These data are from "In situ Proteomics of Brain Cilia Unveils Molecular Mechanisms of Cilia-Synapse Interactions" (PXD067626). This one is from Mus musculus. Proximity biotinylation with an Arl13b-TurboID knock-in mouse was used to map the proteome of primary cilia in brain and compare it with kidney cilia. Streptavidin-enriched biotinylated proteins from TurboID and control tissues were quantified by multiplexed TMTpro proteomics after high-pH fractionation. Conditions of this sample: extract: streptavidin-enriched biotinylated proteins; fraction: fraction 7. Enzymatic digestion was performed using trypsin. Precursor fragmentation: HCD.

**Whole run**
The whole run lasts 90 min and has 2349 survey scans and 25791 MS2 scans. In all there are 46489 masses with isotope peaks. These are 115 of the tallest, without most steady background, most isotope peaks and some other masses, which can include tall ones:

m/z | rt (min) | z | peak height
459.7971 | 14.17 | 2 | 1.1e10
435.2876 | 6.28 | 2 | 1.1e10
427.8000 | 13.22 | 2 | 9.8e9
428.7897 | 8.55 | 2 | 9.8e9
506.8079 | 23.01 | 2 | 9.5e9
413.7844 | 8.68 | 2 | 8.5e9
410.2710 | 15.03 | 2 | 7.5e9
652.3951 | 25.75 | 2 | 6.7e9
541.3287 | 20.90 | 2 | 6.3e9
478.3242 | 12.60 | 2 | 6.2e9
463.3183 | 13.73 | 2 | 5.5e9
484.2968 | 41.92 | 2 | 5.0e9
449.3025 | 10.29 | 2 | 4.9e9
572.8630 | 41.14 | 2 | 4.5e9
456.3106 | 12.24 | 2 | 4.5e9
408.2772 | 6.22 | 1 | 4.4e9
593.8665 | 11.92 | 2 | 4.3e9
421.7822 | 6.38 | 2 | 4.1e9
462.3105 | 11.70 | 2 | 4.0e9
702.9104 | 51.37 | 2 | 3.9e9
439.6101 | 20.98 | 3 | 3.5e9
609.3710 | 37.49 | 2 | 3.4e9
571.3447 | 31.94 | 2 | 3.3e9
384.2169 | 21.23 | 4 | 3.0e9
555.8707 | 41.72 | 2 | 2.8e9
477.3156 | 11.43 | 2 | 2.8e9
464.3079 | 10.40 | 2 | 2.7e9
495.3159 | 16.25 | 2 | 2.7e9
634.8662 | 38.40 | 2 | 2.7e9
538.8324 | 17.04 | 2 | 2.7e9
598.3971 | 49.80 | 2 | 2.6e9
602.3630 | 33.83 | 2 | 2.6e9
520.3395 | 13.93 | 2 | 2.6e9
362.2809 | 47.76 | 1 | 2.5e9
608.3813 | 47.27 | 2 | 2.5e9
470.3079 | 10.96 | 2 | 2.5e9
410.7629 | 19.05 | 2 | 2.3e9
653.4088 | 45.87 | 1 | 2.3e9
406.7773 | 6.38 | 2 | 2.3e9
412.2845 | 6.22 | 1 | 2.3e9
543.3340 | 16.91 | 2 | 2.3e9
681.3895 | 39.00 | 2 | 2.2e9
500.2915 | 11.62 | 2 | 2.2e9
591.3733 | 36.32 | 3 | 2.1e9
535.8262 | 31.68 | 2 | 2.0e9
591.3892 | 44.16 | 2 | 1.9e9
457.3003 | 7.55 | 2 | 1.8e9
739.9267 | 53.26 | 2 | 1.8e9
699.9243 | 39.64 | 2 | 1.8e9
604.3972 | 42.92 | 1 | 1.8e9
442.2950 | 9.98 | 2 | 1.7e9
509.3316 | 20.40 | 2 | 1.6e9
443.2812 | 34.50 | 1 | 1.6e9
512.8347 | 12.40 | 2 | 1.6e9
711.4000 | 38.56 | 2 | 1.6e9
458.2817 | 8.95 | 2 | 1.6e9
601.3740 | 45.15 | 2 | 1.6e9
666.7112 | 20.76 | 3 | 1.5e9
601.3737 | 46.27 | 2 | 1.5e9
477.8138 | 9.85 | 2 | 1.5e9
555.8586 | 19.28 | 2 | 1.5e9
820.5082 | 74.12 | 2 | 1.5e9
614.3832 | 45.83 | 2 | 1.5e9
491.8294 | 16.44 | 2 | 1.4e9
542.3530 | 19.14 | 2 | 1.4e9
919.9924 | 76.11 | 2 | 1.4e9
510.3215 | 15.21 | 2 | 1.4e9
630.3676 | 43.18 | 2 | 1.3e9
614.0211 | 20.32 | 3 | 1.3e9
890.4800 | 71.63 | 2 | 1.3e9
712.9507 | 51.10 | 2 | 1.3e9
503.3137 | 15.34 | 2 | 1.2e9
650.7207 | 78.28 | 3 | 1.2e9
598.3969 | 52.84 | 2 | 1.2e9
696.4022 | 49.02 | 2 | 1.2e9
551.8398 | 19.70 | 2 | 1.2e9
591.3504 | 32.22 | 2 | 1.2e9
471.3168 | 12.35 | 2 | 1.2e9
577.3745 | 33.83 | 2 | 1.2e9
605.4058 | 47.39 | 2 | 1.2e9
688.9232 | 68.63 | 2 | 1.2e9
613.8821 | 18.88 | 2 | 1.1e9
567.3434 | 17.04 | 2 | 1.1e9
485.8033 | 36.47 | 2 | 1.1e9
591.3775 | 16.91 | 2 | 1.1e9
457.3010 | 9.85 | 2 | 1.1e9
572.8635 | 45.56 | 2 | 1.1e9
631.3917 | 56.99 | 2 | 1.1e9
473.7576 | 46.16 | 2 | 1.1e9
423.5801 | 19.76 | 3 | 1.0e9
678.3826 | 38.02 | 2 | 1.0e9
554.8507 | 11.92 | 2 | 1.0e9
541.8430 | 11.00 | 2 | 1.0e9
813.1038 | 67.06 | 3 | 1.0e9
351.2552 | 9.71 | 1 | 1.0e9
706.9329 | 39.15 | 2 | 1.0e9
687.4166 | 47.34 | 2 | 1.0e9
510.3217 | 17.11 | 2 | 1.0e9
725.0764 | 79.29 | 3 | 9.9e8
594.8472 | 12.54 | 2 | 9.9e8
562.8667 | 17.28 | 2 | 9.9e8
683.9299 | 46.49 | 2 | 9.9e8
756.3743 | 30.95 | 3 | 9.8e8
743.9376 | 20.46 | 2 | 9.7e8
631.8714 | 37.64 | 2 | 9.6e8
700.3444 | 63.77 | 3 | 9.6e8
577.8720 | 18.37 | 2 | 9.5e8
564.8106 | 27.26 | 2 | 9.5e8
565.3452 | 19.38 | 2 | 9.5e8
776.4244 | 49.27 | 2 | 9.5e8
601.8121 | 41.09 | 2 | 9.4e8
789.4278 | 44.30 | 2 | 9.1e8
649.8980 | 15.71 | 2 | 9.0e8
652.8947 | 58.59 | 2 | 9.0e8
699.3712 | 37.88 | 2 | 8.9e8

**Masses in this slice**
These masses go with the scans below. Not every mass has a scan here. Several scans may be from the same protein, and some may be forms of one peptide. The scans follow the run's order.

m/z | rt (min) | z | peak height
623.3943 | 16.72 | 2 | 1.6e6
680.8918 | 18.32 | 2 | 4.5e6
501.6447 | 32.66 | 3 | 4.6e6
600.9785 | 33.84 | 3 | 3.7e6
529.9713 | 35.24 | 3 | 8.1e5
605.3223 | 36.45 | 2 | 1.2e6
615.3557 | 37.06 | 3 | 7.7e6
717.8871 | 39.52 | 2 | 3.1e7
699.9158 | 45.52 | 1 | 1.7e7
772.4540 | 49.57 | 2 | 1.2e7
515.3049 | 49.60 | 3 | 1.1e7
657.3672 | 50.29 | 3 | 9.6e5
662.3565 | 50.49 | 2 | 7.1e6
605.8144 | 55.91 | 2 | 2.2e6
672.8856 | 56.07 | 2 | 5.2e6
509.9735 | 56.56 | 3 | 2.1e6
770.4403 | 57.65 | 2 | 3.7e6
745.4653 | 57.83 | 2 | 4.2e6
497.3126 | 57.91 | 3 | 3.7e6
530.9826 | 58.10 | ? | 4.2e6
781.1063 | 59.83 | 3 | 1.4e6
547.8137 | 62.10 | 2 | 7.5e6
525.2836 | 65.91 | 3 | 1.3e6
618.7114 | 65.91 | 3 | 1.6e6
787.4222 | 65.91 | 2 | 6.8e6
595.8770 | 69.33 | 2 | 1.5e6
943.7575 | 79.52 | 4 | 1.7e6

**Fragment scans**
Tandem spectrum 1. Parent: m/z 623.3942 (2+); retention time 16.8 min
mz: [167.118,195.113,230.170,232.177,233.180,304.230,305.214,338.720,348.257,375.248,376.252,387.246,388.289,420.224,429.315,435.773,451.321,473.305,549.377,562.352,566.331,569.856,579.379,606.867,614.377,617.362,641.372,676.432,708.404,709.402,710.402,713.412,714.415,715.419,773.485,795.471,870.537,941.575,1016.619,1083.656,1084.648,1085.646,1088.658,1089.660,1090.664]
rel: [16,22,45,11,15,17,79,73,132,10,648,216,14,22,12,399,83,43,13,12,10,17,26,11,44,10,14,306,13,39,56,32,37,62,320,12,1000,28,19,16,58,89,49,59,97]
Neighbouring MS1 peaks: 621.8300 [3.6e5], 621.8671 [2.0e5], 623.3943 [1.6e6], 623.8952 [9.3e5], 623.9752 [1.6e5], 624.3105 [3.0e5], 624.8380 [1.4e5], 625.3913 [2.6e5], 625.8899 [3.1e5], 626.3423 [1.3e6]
Fragment matches: 451.32 y1, 676.43 y4, 338.72 y4++, 773.49 y5, 387.25 y5++, 870.54 y6, 435.77 y6++, 376.25 b1, 473.31 b2, 795.47 b6, 348.26 a1, 167.12 internal PP-CO, 195.11 internal PP, 420.22 internal PPGAP, 305.21 intact tag
Candidates, best first:
1) [TMTpro]-APPGAPK[TMTpro] 80%
Protein: Eukaryotic peptide chain release factor GTP-binding subunit ERF3A (Gspt1, Q8R050), if the peptide is right

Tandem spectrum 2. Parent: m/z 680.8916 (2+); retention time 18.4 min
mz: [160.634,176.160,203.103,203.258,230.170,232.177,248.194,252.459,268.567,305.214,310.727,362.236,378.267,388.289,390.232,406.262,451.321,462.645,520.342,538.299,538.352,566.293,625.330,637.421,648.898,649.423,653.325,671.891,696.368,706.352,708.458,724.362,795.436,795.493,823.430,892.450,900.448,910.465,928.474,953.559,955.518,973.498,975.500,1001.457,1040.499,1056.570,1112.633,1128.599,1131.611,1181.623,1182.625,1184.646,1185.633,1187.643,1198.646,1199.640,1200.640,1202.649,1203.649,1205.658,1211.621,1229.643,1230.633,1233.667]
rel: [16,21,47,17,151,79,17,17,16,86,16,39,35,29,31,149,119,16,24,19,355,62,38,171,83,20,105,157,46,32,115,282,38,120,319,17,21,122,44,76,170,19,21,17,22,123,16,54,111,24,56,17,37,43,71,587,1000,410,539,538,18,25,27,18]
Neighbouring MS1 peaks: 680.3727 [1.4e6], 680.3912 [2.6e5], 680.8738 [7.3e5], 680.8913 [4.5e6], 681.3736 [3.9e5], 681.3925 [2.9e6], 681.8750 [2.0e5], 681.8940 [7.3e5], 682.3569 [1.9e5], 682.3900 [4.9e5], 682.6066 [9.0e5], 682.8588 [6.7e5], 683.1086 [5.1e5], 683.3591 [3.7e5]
Fragment matches: 451.32 y1, 538.35 y2, 637.42 y3, 708.46 y4, 795.49 y5, 955.52 y6, 406.26 b1, 566.29 b2, 653.33 b3, 724.36 b4, 823.43 b5, 910.47 b6, 520.34 y2-H2O, 706.35 b4-H2O, 892.45 b6-H2O, 378.27 a1, 538.30 a2, 625.33 a3, 696.37 a4, 795.44 a5, 671.89 prec-H2O++, 305.21 intact tag
Candidates, best first:
1) [TMTpro]-TC[Carbamidomethyl]SAVSK[TMTpro] 99%
Protein: TBC1 domain family member 7 (Tbc1d7, Q9D0K0)

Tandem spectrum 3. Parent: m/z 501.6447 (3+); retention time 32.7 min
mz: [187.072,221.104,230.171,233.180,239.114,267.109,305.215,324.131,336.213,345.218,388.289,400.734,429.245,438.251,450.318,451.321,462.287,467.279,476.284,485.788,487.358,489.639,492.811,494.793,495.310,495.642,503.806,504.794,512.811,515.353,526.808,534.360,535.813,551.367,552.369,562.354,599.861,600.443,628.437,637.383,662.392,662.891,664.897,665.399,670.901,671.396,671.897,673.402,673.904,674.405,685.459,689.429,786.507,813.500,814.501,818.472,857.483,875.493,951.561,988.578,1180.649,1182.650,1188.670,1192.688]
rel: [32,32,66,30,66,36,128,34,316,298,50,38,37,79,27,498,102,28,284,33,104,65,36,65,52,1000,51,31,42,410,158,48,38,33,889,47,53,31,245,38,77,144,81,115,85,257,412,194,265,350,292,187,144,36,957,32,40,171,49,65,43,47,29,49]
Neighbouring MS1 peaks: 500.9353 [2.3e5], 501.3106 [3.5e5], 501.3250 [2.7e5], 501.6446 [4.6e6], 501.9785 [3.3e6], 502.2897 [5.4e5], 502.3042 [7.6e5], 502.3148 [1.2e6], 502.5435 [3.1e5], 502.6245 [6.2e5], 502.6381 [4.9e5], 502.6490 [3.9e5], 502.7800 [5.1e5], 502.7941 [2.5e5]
Fragment matches: 451.32 y1, 552.37 y2, 689.43 y3, 345.22 y3++, 818.47 y4, 875.49 y5, 438.25 y5++, 988.58 y6, 494.79 y6++, 515.35 b2, 628.44 b3, 685.46 b4, 814.50 b5, 951.56 b6, 476.28 b6++, 526.81 b7++, 534.36 y2-H2O, 336.21 y3-H2O++, 400.73 y4-H2O++, 857.48 y5-H2O, 429.25 y5-H2O++, 485.79 y6-H2O++, 467.28 b6-H2O++, 487.36 a2, 600.44 a3, 786.51 a5, 495.64 prec-H2O+++, 187.07 internal GE, 221.10 internal HT-H2O, 239.11 internal HT, 267.11 internal EH, 324.13 internal GEH, 305.22 intact tag
Candidates, best first:
1) [TMTpro]-PILGEHTK[TMTpro] 99%
Protein: Sodium/calcium exchanger 1 (Slc8a1, P70414)

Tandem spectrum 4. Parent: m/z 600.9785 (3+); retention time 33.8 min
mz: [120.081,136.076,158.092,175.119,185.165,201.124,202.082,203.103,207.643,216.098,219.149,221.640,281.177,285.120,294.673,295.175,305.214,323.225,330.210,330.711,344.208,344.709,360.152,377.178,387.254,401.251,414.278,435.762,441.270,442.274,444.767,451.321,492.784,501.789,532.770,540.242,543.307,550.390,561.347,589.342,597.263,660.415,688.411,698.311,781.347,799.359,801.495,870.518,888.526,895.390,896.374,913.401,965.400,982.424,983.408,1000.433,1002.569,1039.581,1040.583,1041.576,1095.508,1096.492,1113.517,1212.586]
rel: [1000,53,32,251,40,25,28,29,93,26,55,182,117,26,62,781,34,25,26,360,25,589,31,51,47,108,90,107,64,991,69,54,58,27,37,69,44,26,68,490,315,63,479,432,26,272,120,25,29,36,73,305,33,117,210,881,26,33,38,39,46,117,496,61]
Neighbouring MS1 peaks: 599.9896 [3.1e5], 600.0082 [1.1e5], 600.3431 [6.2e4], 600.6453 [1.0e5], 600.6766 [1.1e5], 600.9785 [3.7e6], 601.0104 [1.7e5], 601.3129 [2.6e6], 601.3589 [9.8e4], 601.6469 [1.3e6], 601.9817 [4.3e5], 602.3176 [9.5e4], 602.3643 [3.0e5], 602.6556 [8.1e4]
Fragment matches: 175.12 y1, 377.18 y3, 540.24 y4, 597.26 y5, 698.31 y6, 799.36 y7, 913.40 y8, 1000.43 y9, 1113.52 y10, 1212.59 y11, 442.27 b1, 221.64 b1++, 589.34 b2, 295.18 b2++, 688.41 b3, 344.71 b3++, 801.50 b4, 401.25 b4++, 888.53 b5, 444.77 b5++, 1002.57 b6, 501.79 b6++, 158.09 y1-NH3, 360.15 y3-NH3, 781.35 y7-H2O, 895.39 y8-H2O, 896.37 y8-NH3, 982.42 y9-H2O, 983.41 y9-NH3, 1095.51 y10-H2O, 1096.49 y10-NH3, 870.52 b5-H2O, 435.76 b5-H2O++, 492.78 b6-H2O++, 543.31 b7-H2O++, 414.28 a1, 561.35 a2, 660.42 a3, 201.12 internal IS, 202.08 internal SN, 203.10 internal TT, 216.10 internal NT, 120.08 imm. F, 136.08 imm. Y, 305.21 intact tag
Candidates, best first:
1) [TMTpro]-HFVISNTTGYSDR 99%
Protein: Protein farnesyltransferase/geranylgeranyltransferase type-1 subunit alpha (Fnta, Q61239)

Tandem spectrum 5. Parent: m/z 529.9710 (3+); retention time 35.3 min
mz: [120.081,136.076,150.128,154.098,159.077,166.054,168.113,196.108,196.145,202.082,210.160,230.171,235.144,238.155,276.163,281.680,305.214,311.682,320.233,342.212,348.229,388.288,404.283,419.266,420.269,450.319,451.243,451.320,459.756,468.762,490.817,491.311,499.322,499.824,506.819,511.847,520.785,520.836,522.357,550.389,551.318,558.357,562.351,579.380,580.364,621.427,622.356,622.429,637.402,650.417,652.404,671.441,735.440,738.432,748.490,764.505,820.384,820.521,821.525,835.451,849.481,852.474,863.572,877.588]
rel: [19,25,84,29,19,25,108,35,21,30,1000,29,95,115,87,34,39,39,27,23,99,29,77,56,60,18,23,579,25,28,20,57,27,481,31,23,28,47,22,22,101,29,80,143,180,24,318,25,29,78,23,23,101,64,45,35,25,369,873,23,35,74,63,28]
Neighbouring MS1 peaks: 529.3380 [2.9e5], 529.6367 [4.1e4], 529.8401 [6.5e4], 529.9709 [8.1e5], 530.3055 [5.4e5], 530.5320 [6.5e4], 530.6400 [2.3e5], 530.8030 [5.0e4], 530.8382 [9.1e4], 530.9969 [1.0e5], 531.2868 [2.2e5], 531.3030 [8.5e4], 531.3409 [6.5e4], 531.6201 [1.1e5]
Fragment matches: 451.32 y1, 580.36 y2, 738.43 y4, 852.47 y5, 404.28 b1, 551.32 b2, 622.36 b3, 735.44 b4, 849.48 b5, 562.35 y2-H2O, 281.68 y2-H2O++, 835.45 y5-NH3, 558.36 b3-CH4SO, 671.44 b4-CH4SO, 305.21 intact tag
Candidates, best first:
1) [TMTpro]-VM[Oxidation]ALNSAEK[TMTpro] with an M+1 precursor 90%
Protein: TBC1 domain family member 7 (Tbc1d7, Q9D0K0)

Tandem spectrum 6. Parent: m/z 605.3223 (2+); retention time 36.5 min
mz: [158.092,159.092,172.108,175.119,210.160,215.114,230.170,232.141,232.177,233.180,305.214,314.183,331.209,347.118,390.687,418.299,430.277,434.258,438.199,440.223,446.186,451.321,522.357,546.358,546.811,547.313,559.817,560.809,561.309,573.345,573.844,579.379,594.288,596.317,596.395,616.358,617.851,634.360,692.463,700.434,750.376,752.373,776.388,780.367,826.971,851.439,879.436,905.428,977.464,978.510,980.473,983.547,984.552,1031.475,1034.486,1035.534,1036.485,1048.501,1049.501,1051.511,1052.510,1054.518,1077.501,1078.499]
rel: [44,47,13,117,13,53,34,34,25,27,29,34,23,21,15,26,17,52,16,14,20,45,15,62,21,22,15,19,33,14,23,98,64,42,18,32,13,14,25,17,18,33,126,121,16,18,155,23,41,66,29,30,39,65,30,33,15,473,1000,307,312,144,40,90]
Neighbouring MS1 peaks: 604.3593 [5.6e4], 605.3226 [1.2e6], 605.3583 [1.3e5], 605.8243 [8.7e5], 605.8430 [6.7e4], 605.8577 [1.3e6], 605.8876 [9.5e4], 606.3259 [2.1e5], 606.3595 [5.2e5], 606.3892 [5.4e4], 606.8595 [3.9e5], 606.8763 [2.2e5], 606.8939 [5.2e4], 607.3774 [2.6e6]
Fragment matches: 175.12 y1, 232.14 y2, 331.21 y3, 430.28 y4, 616.36 y5, 776.39 y6, 434.26 b1, 594.29 b2, 780.37 b3, 879.44 b4, 978.51 b5, 1035.53 b6, 158.09 y1-NH3, 215.11 y2-NH3, 314.18 y3-NH3, 752.37 a3, 851.44 a4, 596.32 prec-H2O++, 446.19 internal C[Carbamidomethyl]WV, 159.09 imm. W, 305.21 intact tag
Candidates, best first:
1) [TMTpro]-EC[Carbamidomethyl]WVVGR 99%
Protein: Valine--tRNA ligase, mitochondrial (Vars2, Q3U2A8)

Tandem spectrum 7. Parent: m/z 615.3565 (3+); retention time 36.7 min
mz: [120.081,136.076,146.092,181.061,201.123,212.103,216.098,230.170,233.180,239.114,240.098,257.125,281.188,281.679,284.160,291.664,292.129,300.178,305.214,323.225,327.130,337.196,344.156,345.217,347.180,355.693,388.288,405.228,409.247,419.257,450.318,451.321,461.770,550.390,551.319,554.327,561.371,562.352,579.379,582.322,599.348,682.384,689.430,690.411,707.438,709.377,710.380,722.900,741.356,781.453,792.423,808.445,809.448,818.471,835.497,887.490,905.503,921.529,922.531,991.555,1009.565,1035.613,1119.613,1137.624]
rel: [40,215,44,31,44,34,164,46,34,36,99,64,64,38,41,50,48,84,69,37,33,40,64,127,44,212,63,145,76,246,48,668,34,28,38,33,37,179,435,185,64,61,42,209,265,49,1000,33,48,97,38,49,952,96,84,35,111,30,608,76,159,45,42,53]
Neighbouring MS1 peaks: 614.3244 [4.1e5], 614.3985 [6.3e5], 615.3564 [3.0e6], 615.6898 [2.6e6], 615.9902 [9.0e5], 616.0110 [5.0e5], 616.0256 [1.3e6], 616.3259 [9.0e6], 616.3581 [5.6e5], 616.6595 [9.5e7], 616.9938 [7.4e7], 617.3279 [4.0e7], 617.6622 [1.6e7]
Fragment matches: 451.32 y1, 579.38 y2, 707.44 y3, 835.50 y4, 461.77 y5++, 1035.61 y6, 419.26 b1, 582.32 b2, 710.38 b3, 809.45 b4, 922.53 b5, 1009.57 b6, 1137.62 b7, 561.37 y2-H2O, 562.35 y2-NH3, 281.68 y2-NH3++, 689.43 y3-H2O, 690.41 y3-NH3, 818.47 y4-NH3, 792.42 b4-NH3, 905.50 b5-NH3, 991.56 b6-H2O, 1119.61 b7-H2O, 554.33 a2, 682.38 a3, 781.45 a4, 201.12 internal LS, 216.10 internal SQ, 257.13 internal QQ, 292.13 internal YQ, 344.16 internal SQQ, 136.08 imm. Y, 305.21 intact tag
Candidates, best first:
1) [TMTpro]-NYQVLSQQQK[TMTpro] 99%
Protein: Sodium/calcium exchanger 1 (Slc8a1, P70414)

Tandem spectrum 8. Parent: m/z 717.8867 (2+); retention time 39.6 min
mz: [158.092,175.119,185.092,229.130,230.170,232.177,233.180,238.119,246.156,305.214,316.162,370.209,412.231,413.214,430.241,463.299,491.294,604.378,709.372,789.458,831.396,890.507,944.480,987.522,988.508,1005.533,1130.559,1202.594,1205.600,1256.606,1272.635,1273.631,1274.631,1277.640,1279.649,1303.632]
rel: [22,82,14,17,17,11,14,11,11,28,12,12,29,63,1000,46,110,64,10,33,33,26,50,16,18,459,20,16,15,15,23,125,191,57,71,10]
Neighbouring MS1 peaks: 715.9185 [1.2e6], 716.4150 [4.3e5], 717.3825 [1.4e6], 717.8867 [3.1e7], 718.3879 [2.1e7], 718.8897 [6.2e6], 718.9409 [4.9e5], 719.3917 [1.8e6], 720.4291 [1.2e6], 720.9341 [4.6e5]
Fragment matches: 175.12 y1, 246.16 y2, 430.24 y4, 831.40 y8, 944.48 y9, 491.29 b1, 604.38 b2, 789.46 b4, 890.51 b5, 1005.53 b6, 158.09 y1-NH3, 229.13 y2-NH3, 316.16 y3-NH3, 412.23 y4-H2O, 413.21 y4-NH3, 987.52 b6-H2O, 988.51 b6-NH3, 463.30 a1, 709.37 prec-NH3++, 185.09 internal PS, 305.21 intact tag
Candidates, best first:
1) [TMTpro]-WINATDPSAR 99%
Protein: Asparagine synthetase [glutamine-hydrolyzing] (Asns, Q61024)

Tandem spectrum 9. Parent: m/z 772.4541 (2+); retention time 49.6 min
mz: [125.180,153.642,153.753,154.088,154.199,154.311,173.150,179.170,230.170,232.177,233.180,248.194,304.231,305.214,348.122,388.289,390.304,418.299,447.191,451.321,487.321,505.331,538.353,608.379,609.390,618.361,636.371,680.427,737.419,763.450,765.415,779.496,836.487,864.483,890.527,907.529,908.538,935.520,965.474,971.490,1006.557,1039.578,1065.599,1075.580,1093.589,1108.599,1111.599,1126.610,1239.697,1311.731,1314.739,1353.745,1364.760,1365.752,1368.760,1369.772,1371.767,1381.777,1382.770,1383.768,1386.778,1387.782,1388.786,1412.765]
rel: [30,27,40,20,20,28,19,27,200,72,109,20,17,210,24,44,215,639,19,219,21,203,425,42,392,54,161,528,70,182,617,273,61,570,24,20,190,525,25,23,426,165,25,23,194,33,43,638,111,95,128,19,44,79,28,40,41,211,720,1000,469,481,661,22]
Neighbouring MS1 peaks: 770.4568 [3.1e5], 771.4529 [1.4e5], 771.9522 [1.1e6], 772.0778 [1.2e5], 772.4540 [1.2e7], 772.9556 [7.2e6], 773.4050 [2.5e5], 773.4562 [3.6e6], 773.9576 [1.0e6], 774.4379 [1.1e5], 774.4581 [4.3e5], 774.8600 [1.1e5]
Fragment matches: 451.32 y1, 538.35 y2, 609.39 y3, 680.43 y4, 779.50 y5, 908.54 y6, 1039.58 y7, 1126.61 y8, 418.30 b1, 505.33 b2, 636.37 b3, 765.42 b4, 864.48 b5, 935.52 b6, 1006.56 b7, 1093.59 b8, 890.53 y6-H2O, 1108.60 y8-H2O, 487.32 b2-H2O, 618.36 b3-H2O, 1075.58 b8-H2O, 390.30 a1, 608.38 a3, 737.42 a4, 836.49 a5, 907.53 a6, 1065.60 a8, 763.45 prec-H2O++, 348.12 internal SME, 447.19 internal SMEV, 305.21 intact tag
Candidates, best first:
1) [TMTpro]-ISMEVAASK[TMTpro] 99%
Protein: 1-acyl-sn-glycerol-3-phosphate acyltransferase gamma (Agpat3, Q9D517)

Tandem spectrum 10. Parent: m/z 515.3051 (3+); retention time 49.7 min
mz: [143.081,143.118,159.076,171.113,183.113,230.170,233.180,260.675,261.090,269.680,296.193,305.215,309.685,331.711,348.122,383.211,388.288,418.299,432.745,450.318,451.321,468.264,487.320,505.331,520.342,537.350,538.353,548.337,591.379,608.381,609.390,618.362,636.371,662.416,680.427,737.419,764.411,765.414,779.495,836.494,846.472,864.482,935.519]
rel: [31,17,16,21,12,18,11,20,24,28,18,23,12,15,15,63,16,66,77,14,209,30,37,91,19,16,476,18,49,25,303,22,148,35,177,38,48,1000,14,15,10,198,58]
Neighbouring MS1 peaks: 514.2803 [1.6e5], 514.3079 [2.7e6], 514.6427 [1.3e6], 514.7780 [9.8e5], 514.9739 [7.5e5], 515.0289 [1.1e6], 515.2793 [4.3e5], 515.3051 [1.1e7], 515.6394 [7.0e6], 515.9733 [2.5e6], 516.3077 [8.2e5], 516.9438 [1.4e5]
The same neutral mass as scan 9, in a different charge state and at about the same time. The peaks in common include scan 9's b4, b5, b6, y1, y2, y3, y4 and y5.
Fragment matches: 451.32 y1, 538.35 y2, 269.68 y2++, 609.39 y3, 680.43 y4, 779.50 y5, 418.30 b1, 505.33 b2, 636.37 b3, 765.41 b4, 864.48 b5, 935.52 b6, 520.34 y2-H2O, 260.68 y2-H2O++, 591.38 y3-H2O, 296.19 y3-H2O++, 662.42 y4-H2O, 331.71 y4-H2O++, 487.32 b2-H2O, 618.36 b3-H2O, 846.47 b5-H2O, 608.38 a3, 737.42 a4, 836.49 a5, 143.08 internal AA, 143.12 internal VA-CO, 159.08 internal AS, 171.11 internal VA, 261.09 internal ME, 348.12 internal SME, 305.22 intact tag
Candidates, best first:
1) [TMTpro]-ISMEVAASK[TMTpro] 99%
Protein: 1-acyl-sn-glycerol-3-phosphate acyltransferase gamma (Agpat3, Q9D517)

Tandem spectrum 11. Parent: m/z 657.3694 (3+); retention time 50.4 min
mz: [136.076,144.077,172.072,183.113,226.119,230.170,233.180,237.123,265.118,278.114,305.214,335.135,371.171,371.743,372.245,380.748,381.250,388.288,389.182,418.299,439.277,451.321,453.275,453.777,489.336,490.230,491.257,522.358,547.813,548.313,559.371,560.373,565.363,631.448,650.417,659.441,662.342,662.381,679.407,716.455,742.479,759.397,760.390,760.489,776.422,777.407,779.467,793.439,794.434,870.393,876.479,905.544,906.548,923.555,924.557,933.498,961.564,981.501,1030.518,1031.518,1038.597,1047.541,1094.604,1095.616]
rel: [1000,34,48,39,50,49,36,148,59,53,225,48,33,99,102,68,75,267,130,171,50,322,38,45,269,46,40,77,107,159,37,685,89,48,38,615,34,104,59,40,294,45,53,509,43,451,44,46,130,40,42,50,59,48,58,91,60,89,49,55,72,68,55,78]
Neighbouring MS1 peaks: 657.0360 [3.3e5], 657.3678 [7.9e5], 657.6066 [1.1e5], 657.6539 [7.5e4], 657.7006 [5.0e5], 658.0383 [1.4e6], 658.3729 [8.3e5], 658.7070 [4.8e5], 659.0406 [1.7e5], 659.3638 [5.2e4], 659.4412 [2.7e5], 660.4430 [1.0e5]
Fragment matches: no ion series assigned
Candidates, best first: unassigned

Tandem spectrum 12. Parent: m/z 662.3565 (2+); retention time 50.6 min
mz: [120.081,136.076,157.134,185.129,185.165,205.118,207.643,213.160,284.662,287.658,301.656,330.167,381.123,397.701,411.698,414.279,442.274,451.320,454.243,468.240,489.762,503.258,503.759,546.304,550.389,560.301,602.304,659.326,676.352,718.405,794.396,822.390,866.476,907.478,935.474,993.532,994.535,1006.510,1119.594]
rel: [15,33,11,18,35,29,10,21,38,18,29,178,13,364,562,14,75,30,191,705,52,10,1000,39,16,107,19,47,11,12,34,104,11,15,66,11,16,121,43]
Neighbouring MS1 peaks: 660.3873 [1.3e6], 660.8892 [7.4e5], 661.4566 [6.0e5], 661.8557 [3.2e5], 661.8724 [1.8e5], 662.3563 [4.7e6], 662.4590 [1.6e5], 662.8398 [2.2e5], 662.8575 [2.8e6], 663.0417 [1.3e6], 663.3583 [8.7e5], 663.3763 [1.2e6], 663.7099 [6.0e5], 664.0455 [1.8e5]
Fragment matches: 205.12 y2, 442.27 b1, 602.30 b2, 659.33 b3, 822.39 b4, 411.70 b4++, 935.47 b5, 468.24 b5++, 1006.51 b6, 503.76 b6++, 1119.59 b7, 560.30 b7++, 414.28 a1, 794.40 a4, 907.48 a5, 157.13 internal LA-CO, 185.13 internal LA, 185.17 internal LV-CO, 213.16 internal LV, 381.12 internal C[Carbamidomethyl]GY, 136.08 imm. Y
Candidates, best first:
1) [TMTpro]-HC[Carbamidomethyl]GYLALVS 99%
Protein: ATP-dependent 6-phosphofructokinase, platelet type (Pfkp, Q9WUA3) (or a close relative)

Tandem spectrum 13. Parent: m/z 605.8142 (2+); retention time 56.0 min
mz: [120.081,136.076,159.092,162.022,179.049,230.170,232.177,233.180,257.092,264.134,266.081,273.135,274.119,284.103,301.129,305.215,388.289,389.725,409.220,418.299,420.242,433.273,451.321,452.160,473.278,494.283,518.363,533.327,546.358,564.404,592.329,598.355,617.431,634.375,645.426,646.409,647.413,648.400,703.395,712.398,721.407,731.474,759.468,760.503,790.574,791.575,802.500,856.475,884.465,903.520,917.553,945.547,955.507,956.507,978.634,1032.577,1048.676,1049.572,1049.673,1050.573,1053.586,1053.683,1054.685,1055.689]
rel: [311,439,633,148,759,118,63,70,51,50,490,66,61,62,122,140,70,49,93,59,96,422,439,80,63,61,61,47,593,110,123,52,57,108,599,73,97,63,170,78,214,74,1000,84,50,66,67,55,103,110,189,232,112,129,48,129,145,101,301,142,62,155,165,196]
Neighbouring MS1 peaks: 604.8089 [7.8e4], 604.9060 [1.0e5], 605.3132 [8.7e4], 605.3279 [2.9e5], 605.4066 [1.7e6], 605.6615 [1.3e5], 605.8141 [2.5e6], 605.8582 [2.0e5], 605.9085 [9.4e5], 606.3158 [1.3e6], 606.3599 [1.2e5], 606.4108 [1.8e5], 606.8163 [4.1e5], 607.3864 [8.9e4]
Fragment matches: 179.05 y1, 266.08 y2, 452.16 y3, 433.27 b1, 546.36 b2, 645.43 b3, 759.47 b4, 945.55 b5, 1032.58 b6, 518.36 a2, 617.43 a3, 731.47 a4, 917.55 a5, 273.14 internal NW-CO, 274.12 internal WS, 301.13 internal NW, 159.09 imm. W, 305.22 intact tag
Candidates, best first:
1) [TMTpro]-QLVNWSC[Carbamidomethyl] 99%
Protein: Valine--tRNA ligase, mitochondrial (Vars2, Q3U2A8)

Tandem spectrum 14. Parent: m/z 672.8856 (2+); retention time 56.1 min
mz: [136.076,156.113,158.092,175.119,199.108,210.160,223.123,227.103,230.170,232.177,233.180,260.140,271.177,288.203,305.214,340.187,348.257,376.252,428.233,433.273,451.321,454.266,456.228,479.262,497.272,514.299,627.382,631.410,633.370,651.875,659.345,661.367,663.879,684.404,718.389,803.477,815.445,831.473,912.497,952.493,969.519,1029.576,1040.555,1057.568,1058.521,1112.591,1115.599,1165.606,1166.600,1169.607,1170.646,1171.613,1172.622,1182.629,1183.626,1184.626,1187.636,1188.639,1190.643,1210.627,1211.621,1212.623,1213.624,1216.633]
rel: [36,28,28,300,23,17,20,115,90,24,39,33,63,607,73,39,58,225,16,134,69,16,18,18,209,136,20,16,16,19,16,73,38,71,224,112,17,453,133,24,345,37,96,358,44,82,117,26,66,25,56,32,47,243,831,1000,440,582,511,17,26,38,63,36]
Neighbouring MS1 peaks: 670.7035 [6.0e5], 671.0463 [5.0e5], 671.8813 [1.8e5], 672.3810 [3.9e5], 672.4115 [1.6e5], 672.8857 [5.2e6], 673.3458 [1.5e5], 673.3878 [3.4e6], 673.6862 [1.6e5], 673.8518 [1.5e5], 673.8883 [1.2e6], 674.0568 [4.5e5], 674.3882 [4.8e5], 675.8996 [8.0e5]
Fragment matches: 175.12 y1, 288.20 y2, 514.30 y4, 627.38 y5, 684.40 y6, 815.45 y7, 912.50 y8, 969.52 y9, 376.25 b1, 433.27 b2, 661.37 b4, 718.39 b5, 831.47 b6, 1057.57 b8, 1170.65 b9, 158.09 y1-NH3, 271.18 y2-NH3, 497.27 y4-NH3, 952.49 y9-NH3, 348.26 a1, 633.37 a4, 803.48 a6, 1029.58 a8, 663.88 prec-H2O++, 199.11 internal PE-CO, 227.10 internal PE, 340.19 internal LPE, 305.21 intact tag
Candidates, best first:
1) [TMTpro]-AGPMGLPEIR 99%
Protein: Phosphatase and actin regulator 1 (Phactr1, Q2M3X8)

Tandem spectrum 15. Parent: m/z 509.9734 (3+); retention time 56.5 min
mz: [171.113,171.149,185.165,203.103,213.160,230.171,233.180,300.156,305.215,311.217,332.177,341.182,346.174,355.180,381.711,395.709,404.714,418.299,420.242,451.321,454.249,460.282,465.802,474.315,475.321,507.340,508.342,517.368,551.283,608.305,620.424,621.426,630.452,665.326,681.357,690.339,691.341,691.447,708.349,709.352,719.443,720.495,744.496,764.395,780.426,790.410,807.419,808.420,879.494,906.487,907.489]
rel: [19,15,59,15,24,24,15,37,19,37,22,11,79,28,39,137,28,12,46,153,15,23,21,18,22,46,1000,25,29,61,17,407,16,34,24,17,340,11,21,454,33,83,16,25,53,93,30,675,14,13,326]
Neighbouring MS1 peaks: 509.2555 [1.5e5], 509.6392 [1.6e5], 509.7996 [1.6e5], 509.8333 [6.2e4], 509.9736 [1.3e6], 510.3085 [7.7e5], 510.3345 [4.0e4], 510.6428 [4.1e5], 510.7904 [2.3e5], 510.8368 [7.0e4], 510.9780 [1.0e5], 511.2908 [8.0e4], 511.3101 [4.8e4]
Fragment matches: 451.32 y1, 508.34 y2, 621.43 y3, 311.22 y3++, 720.50 y4, 420.24 b1, 551.28 b2, 608.31 b3, 709.35 b4, 808.42 b5, 907.49 b6, 691.34 b4-H2O, 790.41 b5-H2O, 681.36 a4, 780.43 a5, 879.49 a6, 171.11 internal LG, 185.17 internal VL-CO, 213.16 internal VL, 305.22 intact tag
Candidates, best first:
1) [TMTpro]-DMGTVVLGK[TMTpro] 99%
Protein: Eukaryotic peptide chain release factor GTP-binding subunit ERF3A (Gspt1, Q8R050) (or a close relative)

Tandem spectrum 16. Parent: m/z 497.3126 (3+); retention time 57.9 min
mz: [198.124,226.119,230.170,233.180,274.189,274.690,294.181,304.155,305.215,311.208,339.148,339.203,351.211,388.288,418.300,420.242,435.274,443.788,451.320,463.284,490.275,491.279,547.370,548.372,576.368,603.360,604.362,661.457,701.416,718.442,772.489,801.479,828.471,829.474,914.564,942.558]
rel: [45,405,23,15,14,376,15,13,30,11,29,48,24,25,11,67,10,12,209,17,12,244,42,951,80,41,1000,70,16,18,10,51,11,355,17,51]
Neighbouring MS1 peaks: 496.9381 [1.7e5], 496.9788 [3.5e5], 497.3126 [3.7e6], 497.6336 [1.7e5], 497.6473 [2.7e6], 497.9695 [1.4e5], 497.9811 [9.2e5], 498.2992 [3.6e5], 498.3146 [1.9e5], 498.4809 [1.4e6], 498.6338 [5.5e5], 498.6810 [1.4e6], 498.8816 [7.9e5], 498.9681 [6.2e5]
Fragment matches: 451.32 y1, 548.37 y2, 274.69 y2++, 661.46 y3, 443.79 y5++, 420.24 b1, 491.28 b2, 604.36 b3, 701.42 b4, 829.47 b5, 942.56 b6, 772.49 y4-NH3, 435.27 y5-NH3++, 463.28 a2, 576.37 a3, 801.48 a5, 914.56 a6, 198.12 internal PQ-CO, 226.12 internal PQ, 339.20 internal LPQ, 305.22 intact tag
Candidates, best first:
1) [TMTpro]-DALPQLPK[TMTpro] 99%
Protein: TBC1 domain family member 7 (Tbc1d7, Q9D0K0)

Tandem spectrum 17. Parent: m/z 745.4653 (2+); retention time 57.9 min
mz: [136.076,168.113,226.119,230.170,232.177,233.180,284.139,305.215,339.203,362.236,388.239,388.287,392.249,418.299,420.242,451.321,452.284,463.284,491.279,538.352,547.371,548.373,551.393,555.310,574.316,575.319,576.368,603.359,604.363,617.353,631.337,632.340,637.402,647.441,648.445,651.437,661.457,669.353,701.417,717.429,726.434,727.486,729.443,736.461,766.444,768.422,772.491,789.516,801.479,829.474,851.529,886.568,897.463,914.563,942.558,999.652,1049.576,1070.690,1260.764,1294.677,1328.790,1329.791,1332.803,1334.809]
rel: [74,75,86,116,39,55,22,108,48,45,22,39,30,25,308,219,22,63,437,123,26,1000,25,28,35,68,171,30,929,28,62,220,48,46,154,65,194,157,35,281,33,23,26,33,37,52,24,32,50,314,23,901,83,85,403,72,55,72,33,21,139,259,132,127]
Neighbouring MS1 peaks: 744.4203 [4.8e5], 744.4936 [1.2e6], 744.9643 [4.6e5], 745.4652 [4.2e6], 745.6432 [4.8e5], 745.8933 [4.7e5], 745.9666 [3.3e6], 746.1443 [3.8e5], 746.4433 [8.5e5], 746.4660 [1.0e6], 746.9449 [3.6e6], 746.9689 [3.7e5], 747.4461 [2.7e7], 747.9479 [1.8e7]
The same neutral mass as scan 16, in a different charge state and at about the same time. The peaks in common include scan 16's b2, b3, b4, b5, b6, y1, y2 and y3.
Fragment matches: 451.32 y1, 548.37 y2, 661.46 y3, 789.52 y4, 886.57 y5, 999.65 y6, 1070.69 y7, 420.24 b1, 491.28 b2, 604.36 b3, 701.42 b4, 829.47 b5, 942.56 b6, 772.49 y4-NH3, 392.25 a1, 463.28 a2, 576.37 a3, 801.48 a5, 914.56 a6, 736.46 prec-H2O++, 226.12 internal PQ, 339.20 internal LPQ, 452.28 internal LPQL, 305.22 intact tag
Candidates, best first:
1) [TMTpro]-DALPQLPK[TMTpro] 99%
Protein: TBC1 domain family member 7 (Tbc1d7, Q9D0K0)

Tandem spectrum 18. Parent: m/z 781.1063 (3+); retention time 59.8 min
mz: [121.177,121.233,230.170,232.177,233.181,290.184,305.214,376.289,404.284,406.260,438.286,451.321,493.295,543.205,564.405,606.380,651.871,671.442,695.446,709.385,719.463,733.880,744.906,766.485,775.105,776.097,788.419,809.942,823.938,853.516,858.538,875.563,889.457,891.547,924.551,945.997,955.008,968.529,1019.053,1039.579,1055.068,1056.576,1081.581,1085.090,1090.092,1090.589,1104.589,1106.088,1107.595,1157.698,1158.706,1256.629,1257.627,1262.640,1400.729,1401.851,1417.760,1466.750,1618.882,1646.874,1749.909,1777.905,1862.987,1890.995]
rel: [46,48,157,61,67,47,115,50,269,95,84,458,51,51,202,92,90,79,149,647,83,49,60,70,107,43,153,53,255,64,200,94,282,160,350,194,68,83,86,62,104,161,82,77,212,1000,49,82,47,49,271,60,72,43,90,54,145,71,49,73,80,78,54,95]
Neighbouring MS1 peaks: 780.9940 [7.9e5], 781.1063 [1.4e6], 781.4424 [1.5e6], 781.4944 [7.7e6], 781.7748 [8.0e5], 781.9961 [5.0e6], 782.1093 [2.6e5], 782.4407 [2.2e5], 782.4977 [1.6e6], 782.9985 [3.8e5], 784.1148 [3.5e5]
Fragment matches: 451.32 y1, 564.41 y2, 695.45 y3, 766.49 y4, 853.52 y5, 924.55 y6, 1039.58 y7, 1466.75 y12, 733.88 y12++, 968.53 y16++, 406.26 b1, 493.30 b2, 606.38 b3, 719.46 b4, 875.56 b5, 438.29 b5++, 651.87 b10++, 1417.76 b11, 709.39 b11++, 744.91 b12++, 788.42 b13++, 1646.87 b14, 823.94 b14++, 1777.91 b15, 889.46 b15++, 1891.00 b16, 946.00 b16++, 858.54 b5-NH3, 1400.73 b11-NH3, 1618.88 a14, 1749.91 a15, 1862.99 a16, 775.11 prec-H2O+++, 543.21 internal PGGSED, 305.21 intact tag
Candidates, best first:
1) [TMTpro]-TSILRPGGSEDASAMLK[TMTpro] 99%
Protein: Thimet oligopeptidase (Thop1, Q8C1A5)

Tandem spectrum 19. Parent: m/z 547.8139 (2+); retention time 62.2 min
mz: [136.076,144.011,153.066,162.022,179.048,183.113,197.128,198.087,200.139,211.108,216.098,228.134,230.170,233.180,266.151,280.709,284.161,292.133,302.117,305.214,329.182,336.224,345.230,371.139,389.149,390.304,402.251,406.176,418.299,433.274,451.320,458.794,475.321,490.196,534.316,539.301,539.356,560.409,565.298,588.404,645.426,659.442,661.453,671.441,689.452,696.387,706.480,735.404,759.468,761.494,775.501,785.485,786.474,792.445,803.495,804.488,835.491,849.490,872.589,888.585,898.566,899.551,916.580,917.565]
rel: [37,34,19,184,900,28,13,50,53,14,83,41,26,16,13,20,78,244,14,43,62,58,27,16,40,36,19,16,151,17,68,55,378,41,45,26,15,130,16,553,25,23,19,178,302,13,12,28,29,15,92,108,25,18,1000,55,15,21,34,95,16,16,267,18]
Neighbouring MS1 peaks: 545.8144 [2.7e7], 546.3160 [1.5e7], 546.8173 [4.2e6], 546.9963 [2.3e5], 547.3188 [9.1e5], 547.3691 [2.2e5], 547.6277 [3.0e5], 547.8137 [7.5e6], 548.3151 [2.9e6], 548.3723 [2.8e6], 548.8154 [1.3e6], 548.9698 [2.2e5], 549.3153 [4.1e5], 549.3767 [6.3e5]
Fragment matches: 179.05 y1, 292.13 y2, 406.18 y3, 418.30 b1, 475.32 b2, 588.40 b3, 689.45 b4, 803.50 b5, 916.58 b6, 389.15 y3-NH3, 490.20 y4-NH3, 671.44 b4-H2O, 785.49 b5-H2O, 786.47 b5-NH3, 898.57 b6-H2O, 899.55 b6-NH3, 390.30 a1, 560.41 a3, 661.45 a4, 775.50 a5, 888.59 a6, 539.30 prec-NH3++, 198.09 internal TN-H2O, 200.14 internal NL-CO, 216.10 internal TN, 228.13 internal NL, 329.18 internal ITN, 305.21 intact tag
Candidates, best first:
1) [TMTpro]-LGITNLC[Carbamidomethyl] 99%
Protein: ATP-dependent 6-phosphofructokinase, platelet type (Pfkp, Q9WUA3)

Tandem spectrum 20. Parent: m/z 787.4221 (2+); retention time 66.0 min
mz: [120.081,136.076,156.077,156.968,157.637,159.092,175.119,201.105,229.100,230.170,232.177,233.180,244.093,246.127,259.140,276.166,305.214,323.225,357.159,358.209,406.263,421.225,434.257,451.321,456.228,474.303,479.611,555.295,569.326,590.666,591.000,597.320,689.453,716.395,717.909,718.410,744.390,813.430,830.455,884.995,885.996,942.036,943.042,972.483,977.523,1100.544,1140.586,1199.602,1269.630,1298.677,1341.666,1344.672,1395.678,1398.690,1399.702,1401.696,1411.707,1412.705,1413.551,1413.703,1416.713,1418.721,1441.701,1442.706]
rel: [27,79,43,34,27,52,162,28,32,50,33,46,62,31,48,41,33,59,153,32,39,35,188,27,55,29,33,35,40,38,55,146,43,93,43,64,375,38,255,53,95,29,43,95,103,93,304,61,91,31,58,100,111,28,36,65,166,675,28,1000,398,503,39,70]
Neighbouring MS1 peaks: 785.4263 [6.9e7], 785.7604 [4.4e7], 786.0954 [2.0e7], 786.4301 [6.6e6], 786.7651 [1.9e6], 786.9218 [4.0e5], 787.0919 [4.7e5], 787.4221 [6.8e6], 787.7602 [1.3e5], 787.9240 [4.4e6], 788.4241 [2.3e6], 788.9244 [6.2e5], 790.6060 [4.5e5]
Fragment matches: 175.12 y1, 276.17 y2, 474.30 y4, 830.46 y7, 977.52 y8, 1140.59 y9, 434.26 b1, 597.32 b2, 744.39 b3, 972.48 b5, 1100.54 b6, 1199.60 b7, 1298.68 b8, 259.14 y2-NH3, 358.21 y3-NH3, 813.43 y7-NH3, 406.26 a1, 569.33 a2, 716.40 a3, 357.16 internal PMQ, 456.23 internal PMQV, 555.30 internal PMQVV, 120.08 imm. F, 136.08 imm. Y, 305.21 intact tag
Candidates, best first:
1) [TMTpro]-EYFPMQVVTR 99%
Protein: Thimet oligopeptidase (Thop1, Q8C1A5)

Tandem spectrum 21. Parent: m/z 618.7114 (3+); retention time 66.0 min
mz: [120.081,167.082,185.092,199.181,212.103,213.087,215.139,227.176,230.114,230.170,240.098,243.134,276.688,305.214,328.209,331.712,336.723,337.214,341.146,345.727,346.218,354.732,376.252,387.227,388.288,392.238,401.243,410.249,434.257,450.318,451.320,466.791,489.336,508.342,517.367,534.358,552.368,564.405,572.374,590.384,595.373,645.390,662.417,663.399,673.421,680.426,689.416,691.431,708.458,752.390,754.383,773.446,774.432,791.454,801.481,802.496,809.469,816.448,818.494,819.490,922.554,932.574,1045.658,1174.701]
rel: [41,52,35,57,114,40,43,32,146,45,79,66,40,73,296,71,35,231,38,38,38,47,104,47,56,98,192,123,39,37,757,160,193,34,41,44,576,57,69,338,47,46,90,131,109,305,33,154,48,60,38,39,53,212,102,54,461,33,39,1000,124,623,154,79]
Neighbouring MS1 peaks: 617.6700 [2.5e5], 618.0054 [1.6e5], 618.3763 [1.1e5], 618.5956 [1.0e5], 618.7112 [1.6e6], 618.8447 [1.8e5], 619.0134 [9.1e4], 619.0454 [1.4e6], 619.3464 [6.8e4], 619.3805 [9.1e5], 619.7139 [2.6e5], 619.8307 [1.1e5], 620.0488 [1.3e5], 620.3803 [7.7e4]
Fragment matches: 451.32 y1, 552.37 y2, 276.69 y2++, 680.43 y3, 809.47 y4, 922.55 y5, 376.25 b1, 489.34 b2, 590.38 b3, 691.43 b4, 819.49 b5, 932.57 b6, 1045.66 b7, 1174.70 b8, 534.36 y2-H2O, 662.42 y3-H2O, 663.40 y3-NH3, 331.71 y3-H2O++, 791.45 y4-H2O, 572.37 b3-H2O, 673.42 b4-H2O, 801.48 b5-H2O, 199.18 internal LI-CO, 212.10 internal TQ-H2O, 215.14 internal LT, 227.18 internal LI, 230.11 internal TQ, 243.13 internal IE, 305.21 intact tag
Candidates, best first:
1) [TMTpro]-ALTTQLIEQTK[TMTpro] 99%
Protein: Thimet oligopeptidase (Thop1, Q8C1A5)

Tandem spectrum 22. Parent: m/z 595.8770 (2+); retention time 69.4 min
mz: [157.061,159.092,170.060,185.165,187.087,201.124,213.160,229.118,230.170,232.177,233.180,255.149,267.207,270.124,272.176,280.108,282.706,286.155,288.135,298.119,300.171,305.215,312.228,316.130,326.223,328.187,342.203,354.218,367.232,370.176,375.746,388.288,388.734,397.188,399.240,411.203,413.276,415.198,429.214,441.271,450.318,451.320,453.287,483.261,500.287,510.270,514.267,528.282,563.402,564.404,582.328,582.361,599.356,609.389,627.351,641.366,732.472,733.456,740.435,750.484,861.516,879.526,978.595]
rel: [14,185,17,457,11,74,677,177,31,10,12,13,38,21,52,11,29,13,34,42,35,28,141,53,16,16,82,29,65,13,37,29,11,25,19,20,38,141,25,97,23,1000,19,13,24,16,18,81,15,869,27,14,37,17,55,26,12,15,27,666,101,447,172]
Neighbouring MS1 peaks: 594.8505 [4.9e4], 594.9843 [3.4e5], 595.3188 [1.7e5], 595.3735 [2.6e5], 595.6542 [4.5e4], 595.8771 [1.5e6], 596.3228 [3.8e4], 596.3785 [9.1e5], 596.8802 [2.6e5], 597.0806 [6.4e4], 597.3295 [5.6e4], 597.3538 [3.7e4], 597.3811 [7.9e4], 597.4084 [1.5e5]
Fragment matches: 451.32 y1, 564.40 y2, 750.48 y3, 879.53 y4, 978.60 y5, 213.16 b2, 312.23 b3, 441.27 b4, 627.35 b5, 740.44 b6, 732.47 y3-H2O, 733.46 y3-NH3, 861.52 y4-H2O, 185.17 a2, 413.28 a4, 599.36 a5, 201.12 internal VE-CO, 229.12 internal VE, 272.18 internal WL-CO, 288.14 internal EW-CO, 298.12 internal EW-H2O, 300.17 internal WL, 316.13 internal EW, 342.20 internal LVE, 397.19 internal VEW-H2O, 411.20 internal EWL-H2O, 415.20 internal VEW, 429.21 internal EWL, 528.28 internal LVEW, 159.09 imm. W, 305.22 intact tag
Candidates, best first:
1) VLVEWLK[TMTpro] 95%
Protein: Protein farnesyltransferase/geranylgeranyltransferase type-1 subunit alpha (Fnta, Q61239)

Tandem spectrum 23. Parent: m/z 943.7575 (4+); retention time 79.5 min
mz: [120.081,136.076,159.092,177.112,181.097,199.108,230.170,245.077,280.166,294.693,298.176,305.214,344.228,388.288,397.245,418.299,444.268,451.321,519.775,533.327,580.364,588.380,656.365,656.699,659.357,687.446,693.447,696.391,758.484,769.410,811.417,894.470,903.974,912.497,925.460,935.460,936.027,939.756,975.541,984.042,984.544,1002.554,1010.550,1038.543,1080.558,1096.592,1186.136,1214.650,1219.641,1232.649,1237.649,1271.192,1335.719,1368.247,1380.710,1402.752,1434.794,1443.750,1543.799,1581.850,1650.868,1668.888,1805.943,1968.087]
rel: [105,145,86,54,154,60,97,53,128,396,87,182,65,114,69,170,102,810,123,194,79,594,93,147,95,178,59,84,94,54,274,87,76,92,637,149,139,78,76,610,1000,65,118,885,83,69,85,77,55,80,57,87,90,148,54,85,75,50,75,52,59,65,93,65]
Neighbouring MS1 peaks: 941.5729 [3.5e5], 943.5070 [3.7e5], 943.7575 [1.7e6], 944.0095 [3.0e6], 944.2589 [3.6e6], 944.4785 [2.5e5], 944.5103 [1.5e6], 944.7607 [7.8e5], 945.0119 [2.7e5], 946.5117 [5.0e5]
Fragment matches: 451.32 y1, 588.38 y2, 294.69 y2++, 687.45 y3, 344.23 y3++, 758.48 y4, 444.27 y5++, 1002.55 y6, 1232.65 y8, 1402.75 y10, 984.04 y16++, 656.37 y16+++, 418.30 b1, 533.33 b2, 696.39 b3, 811.42 b4, 925.46 b5, 1038.54 b6, 1335.72 b9, 1434.79 b10, 1581.85 b11, 1668.89 b12, 1805.94 b13, 984.54 y6-H2O, 1650.87 b12-H2O, 894.47 b13-H2O++, 1010.55 a6, 181.10 internal PT-H2O, 199.11 internal PT, 245.08 internal ED, 280.17 internal PTV-H2O, 298.18 internal PTV, 397.25 internal PTVV, 120.08 imm. F, 136.08 imm. Y, 305.21 intact tag, 656.70 y16+++ isotope
Candidates, best first:
1) [TMTpro]-LDYDNIPTVVFSHPPIGTVGLTEDEAVHK[TMTpro] 99%
Protein: Glutathione reductase, mitochondrial (Gsr, P47791)

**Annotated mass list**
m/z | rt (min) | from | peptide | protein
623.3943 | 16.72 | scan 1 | [TMTpro]-APPGAPK[TMTpro] (uncertain) | Gspt1, if the peptide is right
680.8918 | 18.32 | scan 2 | [TMTpro]-TC[Carbamidomethyl]SAVSK[TMTpro] | Tbc1d7
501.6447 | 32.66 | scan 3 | [TMTpro]-PILGEHTK[TMTpro] | Slc8a1
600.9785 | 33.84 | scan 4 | [TMTpro]-HFVISNTTGYSDR | Fnta
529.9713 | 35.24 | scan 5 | [TMTpro]-VM[Oxidation]ALNSAEK[TMTpro] with an M+1 precursor | Tbc1d7
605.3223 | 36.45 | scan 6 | [TMTpro]-EC[Carbamidomethyl]WVVGR | Vars2
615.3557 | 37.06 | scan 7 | [TMTpro]-NYQVLSQQQK[TMTpro] | Slc8a1
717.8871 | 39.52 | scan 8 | [TMTpro]-WINATDPSAR | Asns
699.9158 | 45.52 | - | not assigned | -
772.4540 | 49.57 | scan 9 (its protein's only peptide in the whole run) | [TMTpro]-ISMEVAASK[TMTpro] | Agpat3 (rests on one peptide)
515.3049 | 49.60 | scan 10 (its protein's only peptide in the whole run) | [TMTpro]-ISMEVAASK[TMTpro] | Agpat3 (rests on one peptide)
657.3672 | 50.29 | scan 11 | not assigned | -
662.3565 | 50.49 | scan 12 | [TMTpro]-HC[Carbamidomethyl]GYLALVS | Pfkp (or a close relative)
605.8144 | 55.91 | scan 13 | [TMTpro]-QLVNWSC[Carbamidomethyl] | Vars2
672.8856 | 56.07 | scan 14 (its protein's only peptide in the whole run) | [TMTpro]-AGPMGLPEIR | Phactr1 (rests on one peptide)
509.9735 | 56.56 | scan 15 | [TMTpro]-DMGTVVLGK[TMTpro] | Gspt1 (or a close relative)
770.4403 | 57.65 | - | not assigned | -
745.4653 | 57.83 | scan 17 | [TMTpro]-DALPQLPK[TMTpro] | Tbc1d7
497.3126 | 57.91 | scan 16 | [TMTpro]-DALPQLPK[TMTpro] | Tbc1d7
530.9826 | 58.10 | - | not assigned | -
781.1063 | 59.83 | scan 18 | [TMTpro]-TSILRPGGSEDASAMLK[TMTpro] | Thop1
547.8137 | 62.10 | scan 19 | [TMTpro]-LGITNLC[Carbamidomethyl] | Pfkp
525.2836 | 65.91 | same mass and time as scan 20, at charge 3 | [TMTpro]-EYFPMQVVTR | Thop1
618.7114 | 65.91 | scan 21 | [TMTpro]-ALTTQLIEQTK[TMTpro] | Thop1
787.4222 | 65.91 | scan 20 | [TMTpro]-EYFPMQVVTR | Thop1
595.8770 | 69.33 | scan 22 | VLVEWLK[TMTpro] | Fnta
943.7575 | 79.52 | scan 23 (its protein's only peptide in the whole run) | [TMTpro]-LDYDNIPTVVFSHPPIGTVGLTEDEAVHK[TMTpro] | Gsr (rests on one peptide)

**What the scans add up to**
- Scans 2, 5, 16 and 17: 3 peptides of TBC1 domain family member 7 (Tbc1d7, Q9D0K0). These scans cover residues 168-175, 194-200 and 250-258 of its 293 residues.
- Scans 3 and 7: 2 peptides of Sodium/calcium exchanger 1 (Slc8a1, P70414). These scans cover residues 347-356 and 701-708 of its 970 residues.
- Scans 4 and 22: 2 peptides of Protein farnesyltransferase/geranylgeranyltransferase type-1 subunit alpha (Fnta, Q61239). These scans cover residues 174-180 and 241-253 of its 377 residues.
- Scans 6 and 13: 2 peptides of Valine--tRNA ligase, mitochondrial (Vars2, Q3U2A8). These scans cover residues 275-281 and 549-555 of its 1060 residues.
- Scans 12 and 19: 2 peptides of ATP-dependent 6-phosphofructokinase, platelet type (Pfkp, Q9WUA3). These scans cover residues 116-122 and 219-227 of its 784 residues. 1 of the peptides could also come from a close relative.
- Scans 18, 20 and 21: 3 peptides of Thimet oligopeptidase (Thop1, Q8C1A5). These scans cover residues 35-45, 358-367 and 643-659 of its 687 residues.